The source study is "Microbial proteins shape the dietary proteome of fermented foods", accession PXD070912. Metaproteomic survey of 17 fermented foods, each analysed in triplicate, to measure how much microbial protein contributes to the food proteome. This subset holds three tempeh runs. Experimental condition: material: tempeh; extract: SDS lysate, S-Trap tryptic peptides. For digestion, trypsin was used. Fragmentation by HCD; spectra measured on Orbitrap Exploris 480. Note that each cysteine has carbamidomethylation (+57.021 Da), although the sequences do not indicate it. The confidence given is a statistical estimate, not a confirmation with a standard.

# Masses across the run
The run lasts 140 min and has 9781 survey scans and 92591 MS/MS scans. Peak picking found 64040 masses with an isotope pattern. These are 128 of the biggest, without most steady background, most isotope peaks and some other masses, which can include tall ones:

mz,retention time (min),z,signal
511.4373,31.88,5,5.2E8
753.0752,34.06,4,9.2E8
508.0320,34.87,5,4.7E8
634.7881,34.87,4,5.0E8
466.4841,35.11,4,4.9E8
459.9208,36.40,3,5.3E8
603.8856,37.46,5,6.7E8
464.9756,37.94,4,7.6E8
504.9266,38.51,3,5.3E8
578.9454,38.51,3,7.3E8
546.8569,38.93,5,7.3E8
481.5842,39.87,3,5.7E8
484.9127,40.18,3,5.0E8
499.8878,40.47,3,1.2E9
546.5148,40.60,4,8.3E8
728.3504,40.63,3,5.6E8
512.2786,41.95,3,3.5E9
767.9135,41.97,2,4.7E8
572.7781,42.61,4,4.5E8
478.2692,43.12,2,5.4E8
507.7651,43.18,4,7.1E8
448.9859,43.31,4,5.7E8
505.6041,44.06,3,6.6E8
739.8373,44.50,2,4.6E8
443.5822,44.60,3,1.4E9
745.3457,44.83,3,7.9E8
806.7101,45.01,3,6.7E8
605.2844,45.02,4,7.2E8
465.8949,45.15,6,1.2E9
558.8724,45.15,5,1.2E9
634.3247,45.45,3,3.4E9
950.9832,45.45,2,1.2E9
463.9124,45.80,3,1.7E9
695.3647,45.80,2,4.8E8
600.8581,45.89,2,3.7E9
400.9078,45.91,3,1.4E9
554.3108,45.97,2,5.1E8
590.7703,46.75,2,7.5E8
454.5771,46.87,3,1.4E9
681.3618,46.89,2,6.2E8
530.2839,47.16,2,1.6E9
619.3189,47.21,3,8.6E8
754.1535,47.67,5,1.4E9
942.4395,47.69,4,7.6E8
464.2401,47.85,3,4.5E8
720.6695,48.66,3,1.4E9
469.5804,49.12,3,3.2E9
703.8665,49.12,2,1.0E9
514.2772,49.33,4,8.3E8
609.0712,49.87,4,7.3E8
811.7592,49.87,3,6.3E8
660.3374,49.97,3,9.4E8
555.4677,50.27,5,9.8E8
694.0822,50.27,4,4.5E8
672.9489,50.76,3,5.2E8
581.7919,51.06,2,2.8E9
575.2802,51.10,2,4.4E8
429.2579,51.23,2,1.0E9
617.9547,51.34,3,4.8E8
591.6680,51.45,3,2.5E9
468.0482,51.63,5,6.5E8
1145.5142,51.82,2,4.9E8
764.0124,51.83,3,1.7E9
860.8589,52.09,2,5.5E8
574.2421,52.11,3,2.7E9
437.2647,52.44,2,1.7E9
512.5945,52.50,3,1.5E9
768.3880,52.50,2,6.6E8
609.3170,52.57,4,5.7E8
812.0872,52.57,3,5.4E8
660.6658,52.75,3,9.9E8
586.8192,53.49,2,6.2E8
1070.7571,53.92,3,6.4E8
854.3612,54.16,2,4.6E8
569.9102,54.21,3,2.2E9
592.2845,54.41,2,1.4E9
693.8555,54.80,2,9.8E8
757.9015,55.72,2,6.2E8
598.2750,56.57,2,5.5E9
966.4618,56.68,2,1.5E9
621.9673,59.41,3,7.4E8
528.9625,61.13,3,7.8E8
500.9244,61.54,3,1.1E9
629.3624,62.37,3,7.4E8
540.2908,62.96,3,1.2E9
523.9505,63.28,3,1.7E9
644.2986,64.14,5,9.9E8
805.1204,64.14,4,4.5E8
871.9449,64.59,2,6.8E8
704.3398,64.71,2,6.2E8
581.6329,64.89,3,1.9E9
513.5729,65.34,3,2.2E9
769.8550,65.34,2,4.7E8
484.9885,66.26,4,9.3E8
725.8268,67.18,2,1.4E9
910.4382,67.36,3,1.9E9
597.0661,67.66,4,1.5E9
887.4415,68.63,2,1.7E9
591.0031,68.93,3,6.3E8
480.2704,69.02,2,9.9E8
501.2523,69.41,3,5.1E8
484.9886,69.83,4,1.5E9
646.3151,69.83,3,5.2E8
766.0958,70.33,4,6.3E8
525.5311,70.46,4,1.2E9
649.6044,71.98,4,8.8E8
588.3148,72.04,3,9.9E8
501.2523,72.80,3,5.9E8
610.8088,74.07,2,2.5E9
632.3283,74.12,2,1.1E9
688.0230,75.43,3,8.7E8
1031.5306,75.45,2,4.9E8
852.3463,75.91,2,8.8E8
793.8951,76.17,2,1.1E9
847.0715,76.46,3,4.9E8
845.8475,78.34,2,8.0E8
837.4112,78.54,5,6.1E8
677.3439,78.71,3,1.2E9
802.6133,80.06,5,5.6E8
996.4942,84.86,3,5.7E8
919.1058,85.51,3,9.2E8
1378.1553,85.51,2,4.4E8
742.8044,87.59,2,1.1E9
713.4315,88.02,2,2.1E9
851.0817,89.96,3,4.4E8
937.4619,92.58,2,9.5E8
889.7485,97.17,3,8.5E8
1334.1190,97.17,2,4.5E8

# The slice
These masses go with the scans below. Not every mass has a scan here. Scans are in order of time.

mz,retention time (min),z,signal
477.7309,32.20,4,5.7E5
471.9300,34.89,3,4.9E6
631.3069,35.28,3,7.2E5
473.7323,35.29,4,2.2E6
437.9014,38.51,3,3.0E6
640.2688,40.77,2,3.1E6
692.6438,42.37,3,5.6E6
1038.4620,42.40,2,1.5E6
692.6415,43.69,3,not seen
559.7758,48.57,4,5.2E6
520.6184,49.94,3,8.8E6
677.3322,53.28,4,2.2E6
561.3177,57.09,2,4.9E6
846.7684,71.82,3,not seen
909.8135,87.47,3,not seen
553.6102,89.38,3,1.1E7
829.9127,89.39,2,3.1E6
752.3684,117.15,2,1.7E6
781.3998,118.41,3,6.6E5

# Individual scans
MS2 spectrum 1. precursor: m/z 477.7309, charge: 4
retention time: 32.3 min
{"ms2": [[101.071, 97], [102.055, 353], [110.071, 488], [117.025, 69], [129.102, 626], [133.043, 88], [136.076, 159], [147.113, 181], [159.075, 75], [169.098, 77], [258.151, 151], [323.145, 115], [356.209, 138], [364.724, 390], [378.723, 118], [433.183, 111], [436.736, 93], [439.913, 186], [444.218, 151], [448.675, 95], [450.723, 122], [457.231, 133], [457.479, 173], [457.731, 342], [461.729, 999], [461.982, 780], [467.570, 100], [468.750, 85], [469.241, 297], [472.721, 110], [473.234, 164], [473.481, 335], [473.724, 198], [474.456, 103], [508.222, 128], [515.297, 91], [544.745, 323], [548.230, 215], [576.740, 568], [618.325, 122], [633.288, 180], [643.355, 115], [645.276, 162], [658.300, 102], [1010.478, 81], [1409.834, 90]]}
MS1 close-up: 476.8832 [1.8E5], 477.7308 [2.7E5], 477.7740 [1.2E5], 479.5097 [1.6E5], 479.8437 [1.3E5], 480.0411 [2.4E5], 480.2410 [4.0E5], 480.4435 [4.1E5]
Best match: TRKEQLGTEGYHEM[+15.9949]GR
Probability correct: 0.99
Alternatives: none in contention
Peak assignments:
101.071,Q immonium
102.055,E immonium
110.071,H immonium
136.076,Y immonium
258.151,b2
323.145,y5++
378.723,b6++
433.183,y7++
467.570,b12+++
473.234,prec-H2O++++
473.481,prec-NH3++++
508.222,y4
515.297,b4
544.745,y10-CH4SO++
548.230,y9++
576.740,y10++
633.288,y11++
643.355,b5
645.276,y5

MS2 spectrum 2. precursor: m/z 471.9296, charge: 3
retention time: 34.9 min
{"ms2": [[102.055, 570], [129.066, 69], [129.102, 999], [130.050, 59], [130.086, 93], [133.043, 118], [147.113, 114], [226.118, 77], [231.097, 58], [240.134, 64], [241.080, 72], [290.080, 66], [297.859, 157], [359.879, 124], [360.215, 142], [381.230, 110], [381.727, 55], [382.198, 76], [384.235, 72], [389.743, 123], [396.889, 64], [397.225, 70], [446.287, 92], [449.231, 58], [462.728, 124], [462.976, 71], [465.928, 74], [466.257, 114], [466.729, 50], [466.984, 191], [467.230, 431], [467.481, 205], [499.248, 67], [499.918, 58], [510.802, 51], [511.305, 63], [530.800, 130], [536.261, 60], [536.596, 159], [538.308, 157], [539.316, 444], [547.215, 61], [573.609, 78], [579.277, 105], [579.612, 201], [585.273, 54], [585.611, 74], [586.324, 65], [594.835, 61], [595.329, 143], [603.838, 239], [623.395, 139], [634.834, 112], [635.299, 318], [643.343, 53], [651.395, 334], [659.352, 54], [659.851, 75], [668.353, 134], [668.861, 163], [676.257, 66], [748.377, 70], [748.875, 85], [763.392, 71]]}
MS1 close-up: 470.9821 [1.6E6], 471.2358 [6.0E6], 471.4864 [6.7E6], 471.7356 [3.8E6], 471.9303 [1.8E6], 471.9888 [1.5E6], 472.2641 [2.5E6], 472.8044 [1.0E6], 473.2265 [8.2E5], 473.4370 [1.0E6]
Best match: NRLPGLKGETSNK
Probability correct: 0.99
Alternatives: none in contention
Peak assignments:
102.055,E immonium
129.102,y1-H2O
130.086,y1-NH3
147.113,y1
382.198,y7++
384.235,b3
449.231,y4
465.928,prec-H2O+++
466.257,prec-NH3+++
538.308,b5
623.395,a6
635.299,y6
651.395,b6
763.392,y7

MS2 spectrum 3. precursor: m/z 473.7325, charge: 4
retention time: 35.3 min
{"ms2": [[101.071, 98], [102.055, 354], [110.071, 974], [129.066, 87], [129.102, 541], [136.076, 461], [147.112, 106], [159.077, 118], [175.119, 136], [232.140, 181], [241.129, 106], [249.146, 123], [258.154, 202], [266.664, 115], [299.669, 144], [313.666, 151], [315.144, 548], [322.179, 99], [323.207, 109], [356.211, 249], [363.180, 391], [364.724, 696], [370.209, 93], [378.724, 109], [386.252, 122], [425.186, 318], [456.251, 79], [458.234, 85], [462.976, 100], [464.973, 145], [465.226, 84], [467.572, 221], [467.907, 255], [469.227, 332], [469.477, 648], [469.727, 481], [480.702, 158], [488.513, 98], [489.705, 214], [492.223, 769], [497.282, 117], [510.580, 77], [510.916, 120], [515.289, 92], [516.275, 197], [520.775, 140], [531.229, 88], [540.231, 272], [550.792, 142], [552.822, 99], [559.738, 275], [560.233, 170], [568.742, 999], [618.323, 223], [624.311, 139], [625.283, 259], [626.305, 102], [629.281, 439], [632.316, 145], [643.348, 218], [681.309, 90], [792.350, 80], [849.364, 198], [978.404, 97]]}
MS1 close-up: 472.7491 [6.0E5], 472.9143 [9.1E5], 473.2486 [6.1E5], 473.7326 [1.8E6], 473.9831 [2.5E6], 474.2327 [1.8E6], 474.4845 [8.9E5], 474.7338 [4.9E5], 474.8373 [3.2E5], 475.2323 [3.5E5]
Against scan 1, this peptide measures about 15.99 Da lighter. The peaks in common include that scan's b2, b4, b5, b6++ and b12+++. Moved by the same mass, divided by the ion's charge: that scan's y4 to 492.223, y5 to 629.281, y5++ to 315.144, y7++ to 425.186, y9++ to 540.231.
Best match: TRKEQLGTEGYHEMGR
Probability correct: 0.99
Alternatives: none in contention
Peak assignments:
101.071,Q immonium
102.055,E immonium
110.071,H immonium
136.076,Y immonium
159.077,internal GT
175.119,y1
232.140,y2
241.129,b2-NH3
249.146,b4-H2O++
258.154,b2
313.666,b5-NH3++
315.144,y5++
322.179,b5++
363.180,y3
370.209,b6-NH3++
378.724,b6++
386.252,b3
425.186,y7++
467.572,b12+++
467.907,b12+++ iso1
469.227,prec-H2O++++
469.477,prec-NH3++++
469.727,prec-NH3++++ iso1
480.702,y8-H2O++
489.705,y8++
492.223,y4
497.282,b4-H2O
510.580,b13+++
510.916,b13+++ iso1
515.289,b4
531.229,y9-H2O++
540.231,y9++
550.792,b10++
559.738,y10-H2O++
560.233,y10-NH3++
568.742,y10++
625.283,y11++
629.281,y5
632.316,b11++
643.348,b5
792.350,y6
849.364,y7
978.404,y8

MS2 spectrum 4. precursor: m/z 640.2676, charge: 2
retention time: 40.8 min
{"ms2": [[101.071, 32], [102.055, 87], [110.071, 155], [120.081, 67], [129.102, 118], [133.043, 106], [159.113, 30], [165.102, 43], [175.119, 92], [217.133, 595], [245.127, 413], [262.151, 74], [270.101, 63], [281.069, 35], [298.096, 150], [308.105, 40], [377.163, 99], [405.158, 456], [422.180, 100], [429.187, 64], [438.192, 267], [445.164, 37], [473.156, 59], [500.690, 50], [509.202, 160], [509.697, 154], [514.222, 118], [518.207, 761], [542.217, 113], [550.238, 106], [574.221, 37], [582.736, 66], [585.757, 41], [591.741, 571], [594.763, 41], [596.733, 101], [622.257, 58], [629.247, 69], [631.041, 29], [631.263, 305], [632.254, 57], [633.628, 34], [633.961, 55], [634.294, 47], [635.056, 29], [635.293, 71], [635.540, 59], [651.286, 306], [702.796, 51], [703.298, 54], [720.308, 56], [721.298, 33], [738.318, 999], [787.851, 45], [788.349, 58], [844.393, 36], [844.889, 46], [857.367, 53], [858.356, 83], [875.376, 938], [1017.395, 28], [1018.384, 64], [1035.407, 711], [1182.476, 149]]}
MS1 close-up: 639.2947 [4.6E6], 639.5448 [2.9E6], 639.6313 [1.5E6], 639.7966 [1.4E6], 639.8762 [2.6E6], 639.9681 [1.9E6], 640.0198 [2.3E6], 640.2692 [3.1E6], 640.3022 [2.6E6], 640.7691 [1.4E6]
Best match: PFCHSTQCSR
Probability correct: 0.99
Alternatives: none in contention
Peak assignments:
101.071,Q immonium
110.071,H immonium
120.081,F immonium
133.043,C(cam) immonium
175.119,y1
217.133,a2
245.127,b2
262.151,y2
270.101,internal CH-CO
298.096,internal CH
308.105,internal FC
377.163,a3
405.158,b3
422.180,y3
429.187,y7-H2O++
438.192,y7++
445.164,internal FCH
500.690,b8-H2O++
509.202,y8-H2O++
509.697,b8++
514.222,a4
518.207,y8++
542.217,b4
550.238,y4
582.736,y9-H2O++
591.741,y9++
629.247,b5
631.263,prec-H2O++
651.286,y5
720.308,y6-H2O
721.298,y6-NH3
738.318,y6
857.367,y7-H2O
858.356,b7
875.376,y7
1017.395,y8-H2O
1018.384,b8
1035.407,y8
1182.476,y9

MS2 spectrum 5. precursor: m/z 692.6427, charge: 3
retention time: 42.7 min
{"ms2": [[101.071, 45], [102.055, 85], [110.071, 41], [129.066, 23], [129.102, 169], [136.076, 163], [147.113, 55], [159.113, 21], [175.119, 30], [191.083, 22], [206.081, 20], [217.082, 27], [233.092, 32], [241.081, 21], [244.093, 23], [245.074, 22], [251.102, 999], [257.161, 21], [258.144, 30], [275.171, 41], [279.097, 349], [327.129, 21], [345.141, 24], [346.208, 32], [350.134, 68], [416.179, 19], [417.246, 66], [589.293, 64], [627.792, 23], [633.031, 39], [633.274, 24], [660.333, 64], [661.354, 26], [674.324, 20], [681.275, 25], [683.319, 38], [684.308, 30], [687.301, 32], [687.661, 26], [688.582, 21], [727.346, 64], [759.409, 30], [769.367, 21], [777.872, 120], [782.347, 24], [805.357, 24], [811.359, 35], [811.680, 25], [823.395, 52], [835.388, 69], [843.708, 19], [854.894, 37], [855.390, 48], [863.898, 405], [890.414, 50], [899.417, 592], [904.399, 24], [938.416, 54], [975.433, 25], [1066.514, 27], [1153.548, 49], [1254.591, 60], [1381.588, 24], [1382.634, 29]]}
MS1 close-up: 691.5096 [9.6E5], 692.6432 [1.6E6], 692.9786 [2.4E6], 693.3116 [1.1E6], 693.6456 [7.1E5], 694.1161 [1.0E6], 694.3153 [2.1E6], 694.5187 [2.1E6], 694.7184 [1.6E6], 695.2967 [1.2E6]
Best match: DYAGDTAQTSKDYAGDAAQK
Probability correct: 0.99
Alternatives: none in contention
Peak assignments:
101.071,Q immonium
129.066,internal AG
129.102,y1-H2O
136.076,Y immonium
147.113,y1
217.082,internal DT
244.093,internal AGD
251.102,a2
257.161,y2-H2O
258.144,y2-NH3
275.171,y2
279.097,b2
345.141,internal AGDT
346.208,y3
350.134,b3
416.179,internal DTAQ
417.246,y4
589.293,y6
660.333,y7
683.319,y13-NH3++
727.346,y14++
769.367,y15-NH3++
777.872,y15++
823.395,y8
835.388,y16++
854.894,y17-H2O++
855.390,y17-NH3++
863.898,y17++
890.414,y18-H2O++
899.417,y18++
938.416,y9
1066.514,y10
1153.548,y11
1254.591,y12

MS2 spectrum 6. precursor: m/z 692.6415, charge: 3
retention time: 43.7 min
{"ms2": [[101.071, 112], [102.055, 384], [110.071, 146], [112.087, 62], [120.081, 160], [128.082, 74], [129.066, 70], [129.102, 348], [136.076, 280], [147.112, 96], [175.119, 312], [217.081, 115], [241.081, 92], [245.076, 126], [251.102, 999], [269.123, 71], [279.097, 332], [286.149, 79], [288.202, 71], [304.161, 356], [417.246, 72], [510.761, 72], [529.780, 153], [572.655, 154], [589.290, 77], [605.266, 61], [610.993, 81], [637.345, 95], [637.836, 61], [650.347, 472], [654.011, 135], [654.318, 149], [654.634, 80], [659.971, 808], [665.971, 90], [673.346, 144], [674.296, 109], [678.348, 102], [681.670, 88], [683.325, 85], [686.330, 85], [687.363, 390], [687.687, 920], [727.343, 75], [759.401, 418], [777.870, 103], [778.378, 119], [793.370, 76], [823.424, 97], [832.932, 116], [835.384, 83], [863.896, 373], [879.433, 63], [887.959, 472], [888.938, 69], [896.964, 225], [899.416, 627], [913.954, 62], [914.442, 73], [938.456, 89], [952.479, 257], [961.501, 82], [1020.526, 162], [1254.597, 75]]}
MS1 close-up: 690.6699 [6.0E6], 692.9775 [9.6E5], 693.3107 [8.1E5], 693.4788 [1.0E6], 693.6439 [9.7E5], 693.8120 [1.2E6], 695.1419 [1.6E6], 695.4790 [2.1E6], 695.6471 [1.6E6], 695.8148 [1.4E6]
The same precursor as scan 5. The peaks in common include that scan's y4, y6, y12, y14++, y15++, y16++, y17++ and y18++.
Best match: DYAGDTAQTSKDYAGDAAQK
Probability correct: 0.90
Alternatives: none in contention
Peak assignments:
101.071,Q immonium
129.102,y1-H2O
136.076,Y immonium
147.112,y1
251.102,a2
279.097,b2
286.149,y6-H2O++
417.246,y4
589.290,y6
683.325,y13-NH3++
727.343,y14++
777.870,y15++
778.378,y15++ iso1
835.384,y16++
863.896,y17++
899.416,y18++
1254.597,y12

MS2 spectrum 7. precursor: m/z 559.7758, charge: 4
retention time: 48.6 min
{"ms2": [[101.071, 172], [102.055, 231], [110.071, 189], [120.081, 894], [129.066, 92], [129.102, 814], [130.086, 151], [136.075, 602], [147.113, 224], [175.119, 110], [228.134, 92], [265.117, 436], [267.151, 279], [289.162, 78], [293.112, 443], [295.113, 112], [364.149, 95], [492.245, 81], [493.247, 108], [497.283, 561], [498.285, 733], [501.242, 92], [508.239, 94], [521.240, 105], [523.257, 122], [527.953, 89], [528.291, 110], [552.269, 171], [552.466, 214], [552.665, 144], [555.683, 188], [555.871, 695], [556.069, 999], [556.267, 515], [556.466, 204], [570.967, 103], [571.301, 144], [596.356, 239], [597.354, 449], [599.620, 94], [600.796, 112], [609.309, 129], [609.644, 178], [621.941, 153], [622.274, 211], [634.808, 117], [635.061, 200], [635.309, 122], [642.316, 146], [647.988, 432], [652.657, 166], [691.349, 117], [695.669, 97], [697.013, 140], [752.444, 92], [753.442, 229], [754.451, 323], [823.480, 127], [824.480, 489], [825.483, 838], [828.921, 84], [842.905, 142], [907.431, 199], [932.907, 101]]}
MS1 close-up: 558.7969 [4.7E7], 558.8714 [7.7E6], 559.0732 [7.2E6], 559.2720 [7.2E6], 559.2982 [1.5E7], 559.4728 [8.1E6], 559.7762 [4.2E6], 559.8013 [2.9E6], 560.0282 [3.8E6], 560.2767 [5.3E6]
Best match: FFKESSEEEREHAEQLIK
Probability correct: 0.90
Alternatives: none in contention
Peak assignments:
101.071,Q immonium
102.055,E immonium
110.071,H immonium
120.081,F immonium
129.102,y1-H2O
130.086,y1-NH3
147.113,y1
267.151,a2
621.941,b15+++
622.274,b15+++ iso1
647.988,y16+++
691.349,y11++
697.013,y17+++
842.905,y14++
907.431,y15++
Another precursor seems to contribute: YEAGVVPPGAR/2 at m/z 558.30, with y1 175.119, b2 293.112, b3 364.149, y5 497.283, y8 752.444, y9 823.480

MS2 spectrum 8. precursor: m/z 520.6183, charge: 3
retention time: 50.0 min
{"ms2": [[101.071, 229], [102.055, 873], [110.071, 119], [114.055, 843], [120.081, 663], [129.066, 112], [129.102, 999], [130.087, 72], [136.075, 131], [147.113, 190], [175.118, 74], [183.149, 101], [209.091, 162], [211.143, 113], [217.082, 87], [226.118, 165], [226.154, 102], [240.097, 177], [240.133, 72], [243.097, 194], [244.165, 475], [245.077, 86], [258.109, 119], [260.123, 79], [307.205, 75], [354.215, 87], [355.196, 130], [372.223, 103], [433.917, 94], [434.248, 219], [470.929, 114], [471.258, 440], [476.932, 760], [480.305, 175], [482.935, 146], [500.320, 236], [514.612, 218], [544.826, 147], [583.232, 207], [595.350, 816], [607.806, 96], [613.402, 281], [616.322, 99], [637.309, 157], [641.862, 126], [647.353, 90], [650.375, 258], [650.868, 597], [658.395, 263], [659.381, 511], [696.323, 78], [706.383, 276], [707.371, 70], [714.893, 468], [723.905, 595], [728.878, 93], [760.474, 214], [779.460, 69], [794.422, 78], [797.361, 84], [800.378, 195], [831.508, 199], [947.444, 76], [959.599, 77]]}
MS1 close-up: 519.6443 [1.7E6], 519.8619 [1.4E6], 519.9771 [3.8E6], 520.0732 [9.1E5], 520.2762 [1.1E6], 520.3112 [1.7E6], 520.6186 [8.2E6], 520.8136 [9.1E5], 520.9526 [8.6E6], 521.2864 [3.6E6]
Best match: [+42.0106]-AEQTEKAFLKQPK
Probability correct: 0.99
Alternatives: none in contention
Peak assignments:
101.071,Q immonium
102.055,E immonium
114.055,b1
120.081,F immonium
129.102,y1-H2O
130.087,y1-NH3
147.113,y1
226.118,internal QP
226.154,y2-H2O
240.097,internal EQ-H2O
243.097,b2
244.165,y2
258.109,internal EQ
307.205,y5++
354.215,y3-H2O
355.196,y3-NH3
372.223,y3
480.305,y8++
482.935,y12+++
500.320,y4
514.612,prec-H2O+++
544.826,y9++
583.232,b5-H2O
595.350,y10++
613.402,y5
650.375,y11-H2O++
650.868,y11-NH3++
659.381,y11++
707.371,b12++
714.893,y12-H2O++
723.905,y12++
760.474,y6
800.378,b7
831.508,y7
947.444,b8
959.599,y8

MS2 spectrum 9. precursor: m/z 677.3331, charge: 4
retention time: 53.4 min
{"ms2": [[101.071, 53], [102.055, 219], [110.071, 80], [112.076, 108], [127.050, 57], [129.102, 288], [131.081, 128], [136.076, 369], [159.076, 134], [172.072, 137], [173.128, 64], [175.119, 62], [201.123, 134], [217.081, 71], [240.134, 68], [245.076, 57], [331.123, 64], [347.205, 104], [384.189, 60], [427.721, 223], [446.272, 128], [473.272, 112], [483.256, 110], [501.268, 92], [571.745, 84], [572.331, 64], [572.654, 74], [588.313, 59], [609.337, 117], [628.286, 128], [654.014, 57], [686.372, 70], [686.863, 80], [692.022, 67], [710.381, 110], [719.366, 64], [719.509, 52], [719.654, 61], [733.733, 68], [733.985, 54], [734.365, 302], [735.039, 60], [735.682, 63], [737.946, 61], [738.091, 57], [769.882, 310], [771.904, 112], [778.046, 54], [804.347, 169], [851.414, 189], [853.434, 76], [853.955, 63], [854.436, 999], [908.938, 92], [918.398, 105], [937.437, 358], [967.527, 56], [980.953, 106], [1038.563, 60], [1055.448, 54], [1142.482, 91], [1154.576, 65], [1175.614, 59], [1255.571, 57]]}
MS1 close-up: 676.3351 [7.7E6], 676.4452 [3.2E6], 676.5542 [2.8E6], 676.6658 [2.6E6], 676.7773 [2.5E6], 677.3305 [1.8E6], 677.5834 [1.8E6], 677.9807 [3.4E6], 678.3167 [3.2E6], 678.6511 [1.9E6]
Best match: GNVEKQTDEYGNPVHAASVTYVATR
Probability correct: 0.99
Alternatives: none in contention
Peak assignments:
101.071,Q immonium
102.055,E immonium
110.071,H immonium
136.076,Y immonium
172.072,b2
175.119,y1
347.205,y3
446.272,y4
588.313,y11++
609.337,y5
686.372,y13++
710.381,y6
771.904,y15++
853.434,y16++
967.527,y9
1038.563,y10
1175.614,y11

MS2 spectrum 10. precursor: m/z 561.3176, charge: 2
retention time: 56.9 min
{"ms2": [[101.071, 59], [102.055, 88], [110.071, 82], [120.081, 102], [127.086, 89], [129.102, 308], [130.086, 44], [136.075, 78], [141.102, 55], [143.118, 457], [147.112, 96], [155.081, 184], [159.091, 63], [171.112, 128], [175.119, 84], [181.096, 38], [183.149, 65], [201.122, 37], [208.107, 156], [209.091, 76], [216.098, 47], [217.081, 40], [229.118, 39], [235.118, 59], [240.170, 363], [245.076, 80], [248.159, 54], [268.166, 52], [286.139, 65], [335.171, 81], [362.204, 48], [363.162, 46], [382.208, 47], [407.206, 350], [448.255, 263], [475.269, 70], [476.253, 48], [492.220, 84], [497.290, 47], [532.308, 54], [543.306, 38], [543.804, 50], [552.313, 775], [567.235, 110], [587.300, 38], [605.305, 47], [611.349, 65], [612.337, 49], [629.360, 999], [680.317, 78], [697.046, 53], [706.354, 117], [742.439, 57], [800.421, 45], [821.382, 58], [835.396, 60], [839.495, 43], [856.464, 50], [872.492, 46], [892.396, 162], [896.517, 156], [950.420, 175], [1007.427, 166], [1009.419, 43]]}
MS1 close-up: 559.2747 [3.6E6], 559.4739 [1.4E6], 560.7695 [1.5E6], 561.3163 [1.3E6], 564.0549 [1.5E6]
Best match: QPGPIPGLNTK
Probability correct: 0.99
Alternatives: none in contention
Peak assignments:
101.071,a1
129.102,y1-H2O
130.086,y1-NH3
147.112,y1
208.107,b2-H2O
209.091,b2-NH3
248.159,y2
268.166,internal GPI
362.204,y3
363.162,b4-NH3
382.208,internal PGLN
475.269,b5-H2O
476.253,b5-NH3
497.290,y10++
532.308,y5
552.313,prec-H2O++
611.349,y6-H2O
612.337,y6-NH3
629.360,y6
742.439,y7
839.495,y8
856.464,b9-H2O
896.517,y9

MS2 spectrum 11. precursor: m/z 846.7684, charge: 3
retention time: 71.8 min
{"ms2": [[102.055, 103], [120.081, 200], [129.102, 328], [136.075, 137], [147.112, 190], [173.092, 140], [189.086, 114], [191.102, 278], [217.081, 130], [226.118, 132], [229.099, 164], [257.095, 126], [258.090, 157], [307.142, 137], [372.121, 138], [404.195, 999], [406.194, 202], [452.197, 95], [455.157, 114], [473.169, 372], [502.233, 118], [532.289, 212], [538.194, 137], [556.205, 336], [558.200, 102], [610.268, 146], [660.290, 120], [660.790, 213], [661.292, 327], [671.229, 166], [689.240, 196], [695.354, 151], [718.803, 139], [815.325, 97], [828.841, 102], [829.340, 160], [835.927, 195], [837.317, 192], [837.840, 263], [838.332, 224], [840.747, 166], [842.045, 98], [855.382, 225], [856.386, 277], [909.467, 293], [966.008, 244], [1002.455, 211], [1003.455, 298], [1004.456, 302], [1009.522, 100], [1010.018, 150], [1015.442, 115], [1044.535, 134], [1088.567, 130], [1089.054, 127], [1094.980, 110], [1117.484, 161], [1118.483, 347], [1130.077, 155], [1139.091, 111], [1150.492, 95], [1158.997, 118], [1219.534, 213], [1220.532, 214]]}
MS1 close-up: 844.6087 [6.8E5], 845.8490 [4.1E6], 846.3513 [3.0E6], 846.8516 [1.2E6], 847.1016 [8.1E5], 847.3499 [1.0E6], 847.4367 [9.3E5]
Best match: LLGCHGPLANRQPGQAFLSSATATA
Probability correct: 0.90
Alternatives: none in contention
Peak assignments:
120.081,F immonium
173.092,y2-H2O
191.102,y2
835.927,b16++
909.467,b17++
966.008,b18++
1009.522,b19++
1010.018,b19++ iso1
1044.535,b20-NH3++
1088.567,b21++
1130.077,b22-H2O++
1139.091,b22++

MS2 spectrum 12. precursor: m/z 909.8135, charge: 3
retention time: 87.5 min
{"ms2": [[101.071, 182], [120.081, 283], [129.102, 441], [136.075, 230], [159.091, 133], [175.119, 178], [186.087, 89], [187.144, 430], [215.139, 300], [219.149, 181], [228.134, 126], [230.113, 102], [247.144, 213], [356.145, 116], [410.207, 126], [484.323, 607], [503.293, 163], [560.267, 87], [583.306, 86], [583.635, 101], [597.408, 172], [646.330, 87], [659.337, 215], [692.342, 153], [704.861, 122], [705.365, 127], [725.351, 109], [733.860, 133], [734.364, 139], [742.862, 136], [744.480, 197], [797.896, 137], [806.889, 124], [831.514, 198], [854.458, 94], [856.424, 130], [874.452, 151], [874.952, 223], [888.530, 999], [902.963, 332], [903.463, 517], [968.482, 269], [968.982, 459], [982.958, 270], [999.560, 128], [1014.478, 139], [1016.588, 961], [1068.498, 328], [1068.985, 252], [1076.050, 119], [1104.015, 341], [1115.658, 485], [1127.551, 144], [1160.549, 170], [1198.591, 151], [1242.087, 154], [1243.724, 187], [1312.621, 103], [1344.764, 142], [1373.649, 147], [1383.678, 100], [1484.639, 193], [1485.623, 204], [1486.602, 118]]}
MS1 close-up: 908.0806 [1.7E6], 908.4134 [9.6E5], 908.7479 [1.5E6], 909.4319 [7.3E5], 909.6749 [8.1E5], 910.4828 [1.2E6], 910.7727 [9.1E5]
Best match: VKAGDSTPEELANATQVQGSFLPIVR
Probability correct: 0.99
Alternatives: none in contention
Peak assignments:
101.071,Q immonium
120.081,F immonium
175.119,y1
186.087,internal AN
228.134,internal QV
230.113,internal TQ
356.145,internal PEE
484.323,y4
597.408,y5
659.337,b7
692.342,b14++
733.860,b15-H2O++
734.364,b15-NH3++
742.862,b15++
744.480,y6
797.896,b16-H2O++
806.889,b16++
831.514,y7
856.424,b17++
888.530,y8
999.560,y9-NH3
1014.478,b10
1016.588,y9
1115.658,y10
1127.551,b11
1198.591,b12
1243.724,y11
1312.621,b13
1344.764,y12
1383.678,b14

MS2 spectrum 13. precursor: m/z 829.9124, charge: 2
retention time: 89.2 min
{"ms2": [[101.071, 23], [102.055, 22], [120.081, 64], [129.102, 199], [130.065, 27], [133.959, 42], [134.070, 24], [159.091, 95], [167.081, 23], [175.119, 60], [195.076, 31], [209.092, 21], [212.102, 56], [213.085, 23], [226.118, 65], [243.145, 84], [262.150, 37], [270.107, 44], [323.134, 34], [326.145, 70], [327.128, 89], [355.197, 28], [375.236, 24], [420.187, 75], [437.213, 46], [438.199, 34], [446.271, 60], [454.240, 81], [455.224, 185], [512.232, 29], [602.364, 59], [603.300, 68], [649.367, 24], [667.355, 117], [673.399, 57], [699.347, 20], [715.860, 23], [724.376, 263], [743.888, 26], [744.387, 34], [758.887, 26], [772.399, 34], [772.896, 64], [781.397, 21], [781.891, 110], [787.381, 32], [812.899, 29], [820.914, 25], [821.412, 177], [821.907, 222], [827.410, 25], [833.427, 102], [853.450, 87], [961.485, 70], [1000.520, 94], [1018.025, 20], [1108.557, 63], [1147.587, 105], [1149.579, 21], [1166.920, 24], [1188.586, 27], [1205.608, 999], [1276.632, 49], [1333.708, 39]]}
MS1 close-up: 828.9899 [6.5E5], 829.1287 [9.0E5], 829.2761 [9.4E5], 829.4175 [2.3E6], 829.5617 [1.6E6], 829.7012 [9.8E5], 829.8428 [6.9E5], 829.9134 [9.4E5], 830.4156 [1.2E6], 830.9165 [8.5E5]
Best match: DGPLEFFGFSTSARK
Probability correct: 0.99
Alternatives: none in contention
Peak assignments:
102.055,E immonium
120.081,F immonium
129.102,y1-H2O
270.107,b3
512.232,b5
649.367,y6
743.888,y13++
744.387,y13++ iso1
772.399,y14++
772.896,y14++ iso1
820.914,prec-H2O++
853.450,y8
1000.520,y9
1147.587,y10
1276.632,y11

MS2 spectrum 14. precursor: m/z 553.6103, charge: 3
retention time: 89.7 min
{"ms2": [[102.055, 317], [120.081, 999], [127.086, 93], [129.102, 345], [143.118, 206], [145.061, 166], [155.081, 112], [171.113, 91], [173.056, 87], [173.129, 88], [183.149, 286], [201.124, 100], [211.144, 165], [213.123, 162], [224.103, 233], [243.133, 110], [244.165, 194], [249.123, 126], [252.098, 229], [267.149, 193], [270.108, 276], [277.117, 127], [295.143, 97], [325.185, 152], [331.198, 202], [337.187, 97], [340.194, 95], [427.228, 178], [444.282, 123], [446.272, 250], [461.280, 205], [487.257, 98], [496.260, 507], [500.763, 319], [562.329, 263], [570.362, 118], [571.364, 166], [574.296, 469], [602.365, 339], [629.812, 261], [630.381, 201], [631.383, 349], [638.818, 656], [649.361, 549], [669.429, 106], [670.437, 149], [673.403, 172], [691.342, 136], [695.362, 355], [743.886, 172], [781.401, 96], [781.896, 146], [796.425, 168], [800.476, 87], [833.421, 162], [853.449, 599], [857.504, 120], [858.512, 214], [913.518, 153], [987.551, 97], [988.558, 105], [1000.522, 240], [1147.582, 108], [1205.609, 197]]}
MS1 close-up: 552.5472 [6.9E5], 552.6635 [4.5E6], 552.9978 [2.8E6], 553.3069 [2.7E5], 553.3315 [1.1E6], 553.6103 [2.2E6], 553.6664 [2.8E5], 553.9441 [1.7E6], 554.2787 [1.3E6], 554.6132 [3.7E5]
Same neutral mass as scan 13, at another charge and at about the same time. Recurring here: that scan's b3, y6, y8, y9, y10 and y13++.
Best match: DGPLEFFGFSTSARK
Probability correct: 0.99
Alternatives: none in contention
Peak assignments:
102.055,E immonium
120.081,F immonium
127.086,internal GP-CO
129.102,y1-H2O
145.061,a2
155.081,internal GP
173.056,b2
183.149,internal PL-CO
211.144,internal PL
243.133,internal LE
249.123,internal EF-CO
252.098,b3-H2O
267.149,internal FF-CO
270.108,b3
277.117,internal EF
295.143,internal FF
325.185,y6++
427.228,y8++
461.280,y4
487.257,internal PLEF
496.260,y13+++
500.763,y9++
562.329,y5
574.296,y10++
629.812,y11-H2O++
638.818,y11++
649.361,y6
691.342,internal PLEFFG
695.362,y12++
743.886,y13++
796.425,y7
853.449,y8
1000.522,y9
1147.582,y10
Another precursor seems to contribute: KQIVTVEGGLSVISPK/3 at m/z 552.33, with y2 244.165, y3 331.198, y4 444.282, b5 570.362, y6 630.381, b6 669.429, y9 857.504

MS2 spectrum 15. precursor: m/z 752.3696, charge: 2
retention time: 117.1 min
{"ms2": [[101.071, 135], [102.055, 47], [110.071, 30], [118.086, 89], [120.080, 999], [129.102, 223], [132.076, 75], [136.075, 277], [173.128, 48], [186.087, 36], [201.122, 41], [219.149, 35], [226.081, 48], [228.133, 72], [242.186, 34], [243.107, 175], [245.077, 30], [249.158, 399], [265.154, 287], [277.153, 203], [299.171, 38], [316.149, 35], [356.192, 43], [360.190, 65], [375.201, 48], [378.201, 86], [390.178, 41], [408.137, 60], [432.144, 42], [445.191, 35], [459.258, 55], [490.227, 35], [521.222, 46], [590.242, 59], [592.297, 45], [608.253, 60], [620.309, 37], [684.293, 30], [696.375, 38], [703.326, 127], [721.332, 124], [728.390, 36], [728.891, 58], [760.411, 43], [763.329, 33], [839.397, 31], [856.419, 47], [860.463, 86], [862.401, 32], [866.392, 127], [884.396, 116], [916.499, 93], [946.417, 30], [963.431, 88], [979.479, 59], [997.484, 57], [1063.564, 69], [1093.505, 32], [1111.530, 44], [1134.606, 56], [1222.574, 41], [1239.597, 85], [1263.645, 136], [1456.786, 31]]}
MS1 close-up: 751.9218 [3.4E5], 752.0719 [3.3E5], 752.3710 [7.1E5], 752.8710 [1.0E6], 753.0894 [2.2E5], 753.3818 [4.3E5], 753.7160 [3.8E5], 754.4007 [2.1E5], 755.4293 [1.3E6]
Best match: YITVDEYLNQFV
Probability correct: 0.99
Alternatives: none in contention
Peak assignments:
101.071,Q immonium
102.055,E immonium
118.086,y1
120.080,F immonium
136.075,Y immonium
173.128,internal TV-CO
201.122,internal TV
228.133,internal LN
243.107,internal NQ
245.077,internal DE
249.158,a2
265.154,y2
277.153,b2
316.149,internal TVD
356.192,internal LNQ
360.190,b3-H2O
375.201,y3-H2O
378.201,b3
390.178,internal NQF
408.137,internal DEY
445.191,internal TVDE
459.258,b4-H2O
490.227,y4-NH3
521.222,internal DEYL
592.297,b5
703.326,b6-H2O
721.332,b6
866.392,b7-H2O
884.396,b7
979.479,b8-H2O
997.484,b8
1093.505,b9-H2O
1111.530,b9
1222.574,b10-NH3
1239.597,b10

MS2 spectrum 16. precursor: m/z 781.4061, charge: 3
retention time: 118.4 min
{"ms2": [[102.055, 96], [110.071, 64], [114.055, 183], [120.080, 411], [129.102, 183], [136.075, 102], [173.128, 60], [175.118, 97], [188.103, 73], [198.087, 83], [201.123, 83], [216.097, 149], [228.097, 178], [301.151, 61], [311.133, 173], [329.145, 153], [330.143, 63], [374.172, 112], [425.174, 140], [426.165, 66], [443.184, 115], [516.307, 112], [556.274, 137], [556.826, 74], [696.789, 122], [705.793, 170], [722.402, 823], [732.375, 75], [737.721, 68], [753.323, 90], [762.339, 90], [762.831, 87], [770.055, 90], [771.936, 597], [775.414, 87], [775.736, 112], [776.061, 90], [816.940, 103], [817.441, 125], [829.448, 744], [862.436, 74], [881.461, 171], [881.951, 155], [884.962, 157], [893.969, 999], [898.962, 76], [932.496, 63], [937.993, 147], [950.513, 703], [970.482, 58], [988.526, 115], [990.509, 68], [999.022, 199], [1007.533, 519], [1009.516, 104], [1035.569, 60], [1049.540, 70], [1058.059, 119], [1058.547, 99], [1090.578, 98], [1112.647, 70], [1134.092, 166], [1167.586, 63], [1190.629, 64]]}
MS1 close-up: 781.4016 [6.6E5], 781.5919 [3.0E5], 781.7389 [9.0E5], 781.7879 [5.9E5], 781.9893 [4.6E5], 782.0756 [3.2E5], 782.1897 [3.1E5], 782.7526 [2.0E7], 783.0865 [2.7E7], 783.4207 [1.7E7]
Best match: [+42.0106]-ANTNLEDVPSLDLMTELLRR
Probability correct: 0.99
Alternatives: none in contention
Peak assignments:
102.055,E immonium
114.055,b1
173.128,internal SL-CO
175.118,y1
188.103,internal NT-CO
198.087,internal NT-H2O
201.123,internal SL
216.097,internal NT
228.097,b2
301.151,a3
311.133,b3-H2O
329.145,b3
330.143,internal NTN
425.174,b4-H2O
426.165,b4-NH3
443.184,b4
516.307,y8++
556.274,b5
722.402,y12++
771.936,y13++
775.736,prec-NH3+++
829.448,y14++
884.962,y15-H2O++
893.969,y15++
950.513,y16++
999.022,y17-NH3++
1007.533,y17++
1049.540,y18-NH3++
1058.059,y18++

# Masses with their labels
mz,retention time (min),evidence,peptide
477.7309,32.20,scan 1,TRKEQLGTEGYHEM[+15.9949]GR
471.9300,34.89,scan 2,NRLPGLKGETSNK
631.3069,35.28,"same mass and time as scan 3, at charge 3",TRKEQLGTEGYHEMGR
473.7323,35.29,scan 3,TRKEQLGTEGYHEMGR
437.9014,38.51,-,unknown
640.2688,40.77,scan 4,PFCHSTQCSR
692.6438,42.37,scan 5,DYAGDTAQTSKDYAGDAAQK
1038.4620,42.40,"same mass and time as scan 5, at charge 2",DYAGDTAQTSKDYAGDAAQK
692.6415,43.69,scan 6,DYAGDTAQTSKDYAGDAAQK
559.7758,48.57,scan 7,FFKESSEEEREHAEQLIK
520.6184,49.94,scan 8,[+42.0106]-AEQTEKAFLKQPK
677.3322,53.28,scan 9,GNVEKQTDEYGNPVHAASVTYVATR
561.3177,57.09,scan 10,QPGPIPGLNTK
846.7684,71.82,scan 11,LLGCHGPLANRQPGQAFLSSATATA
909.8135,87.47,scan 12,VKAGDSTPEELANATQVQGSFLPIVR
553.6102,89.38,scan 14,DGPLEFFGFSTSARK
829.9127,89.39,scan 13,DGPLEFFGFSTSARK
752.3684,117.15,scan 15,YITVDEYLNQFV
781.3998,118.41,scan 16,[+42.0106]-ANTNLEDVPSLDLMTELLRR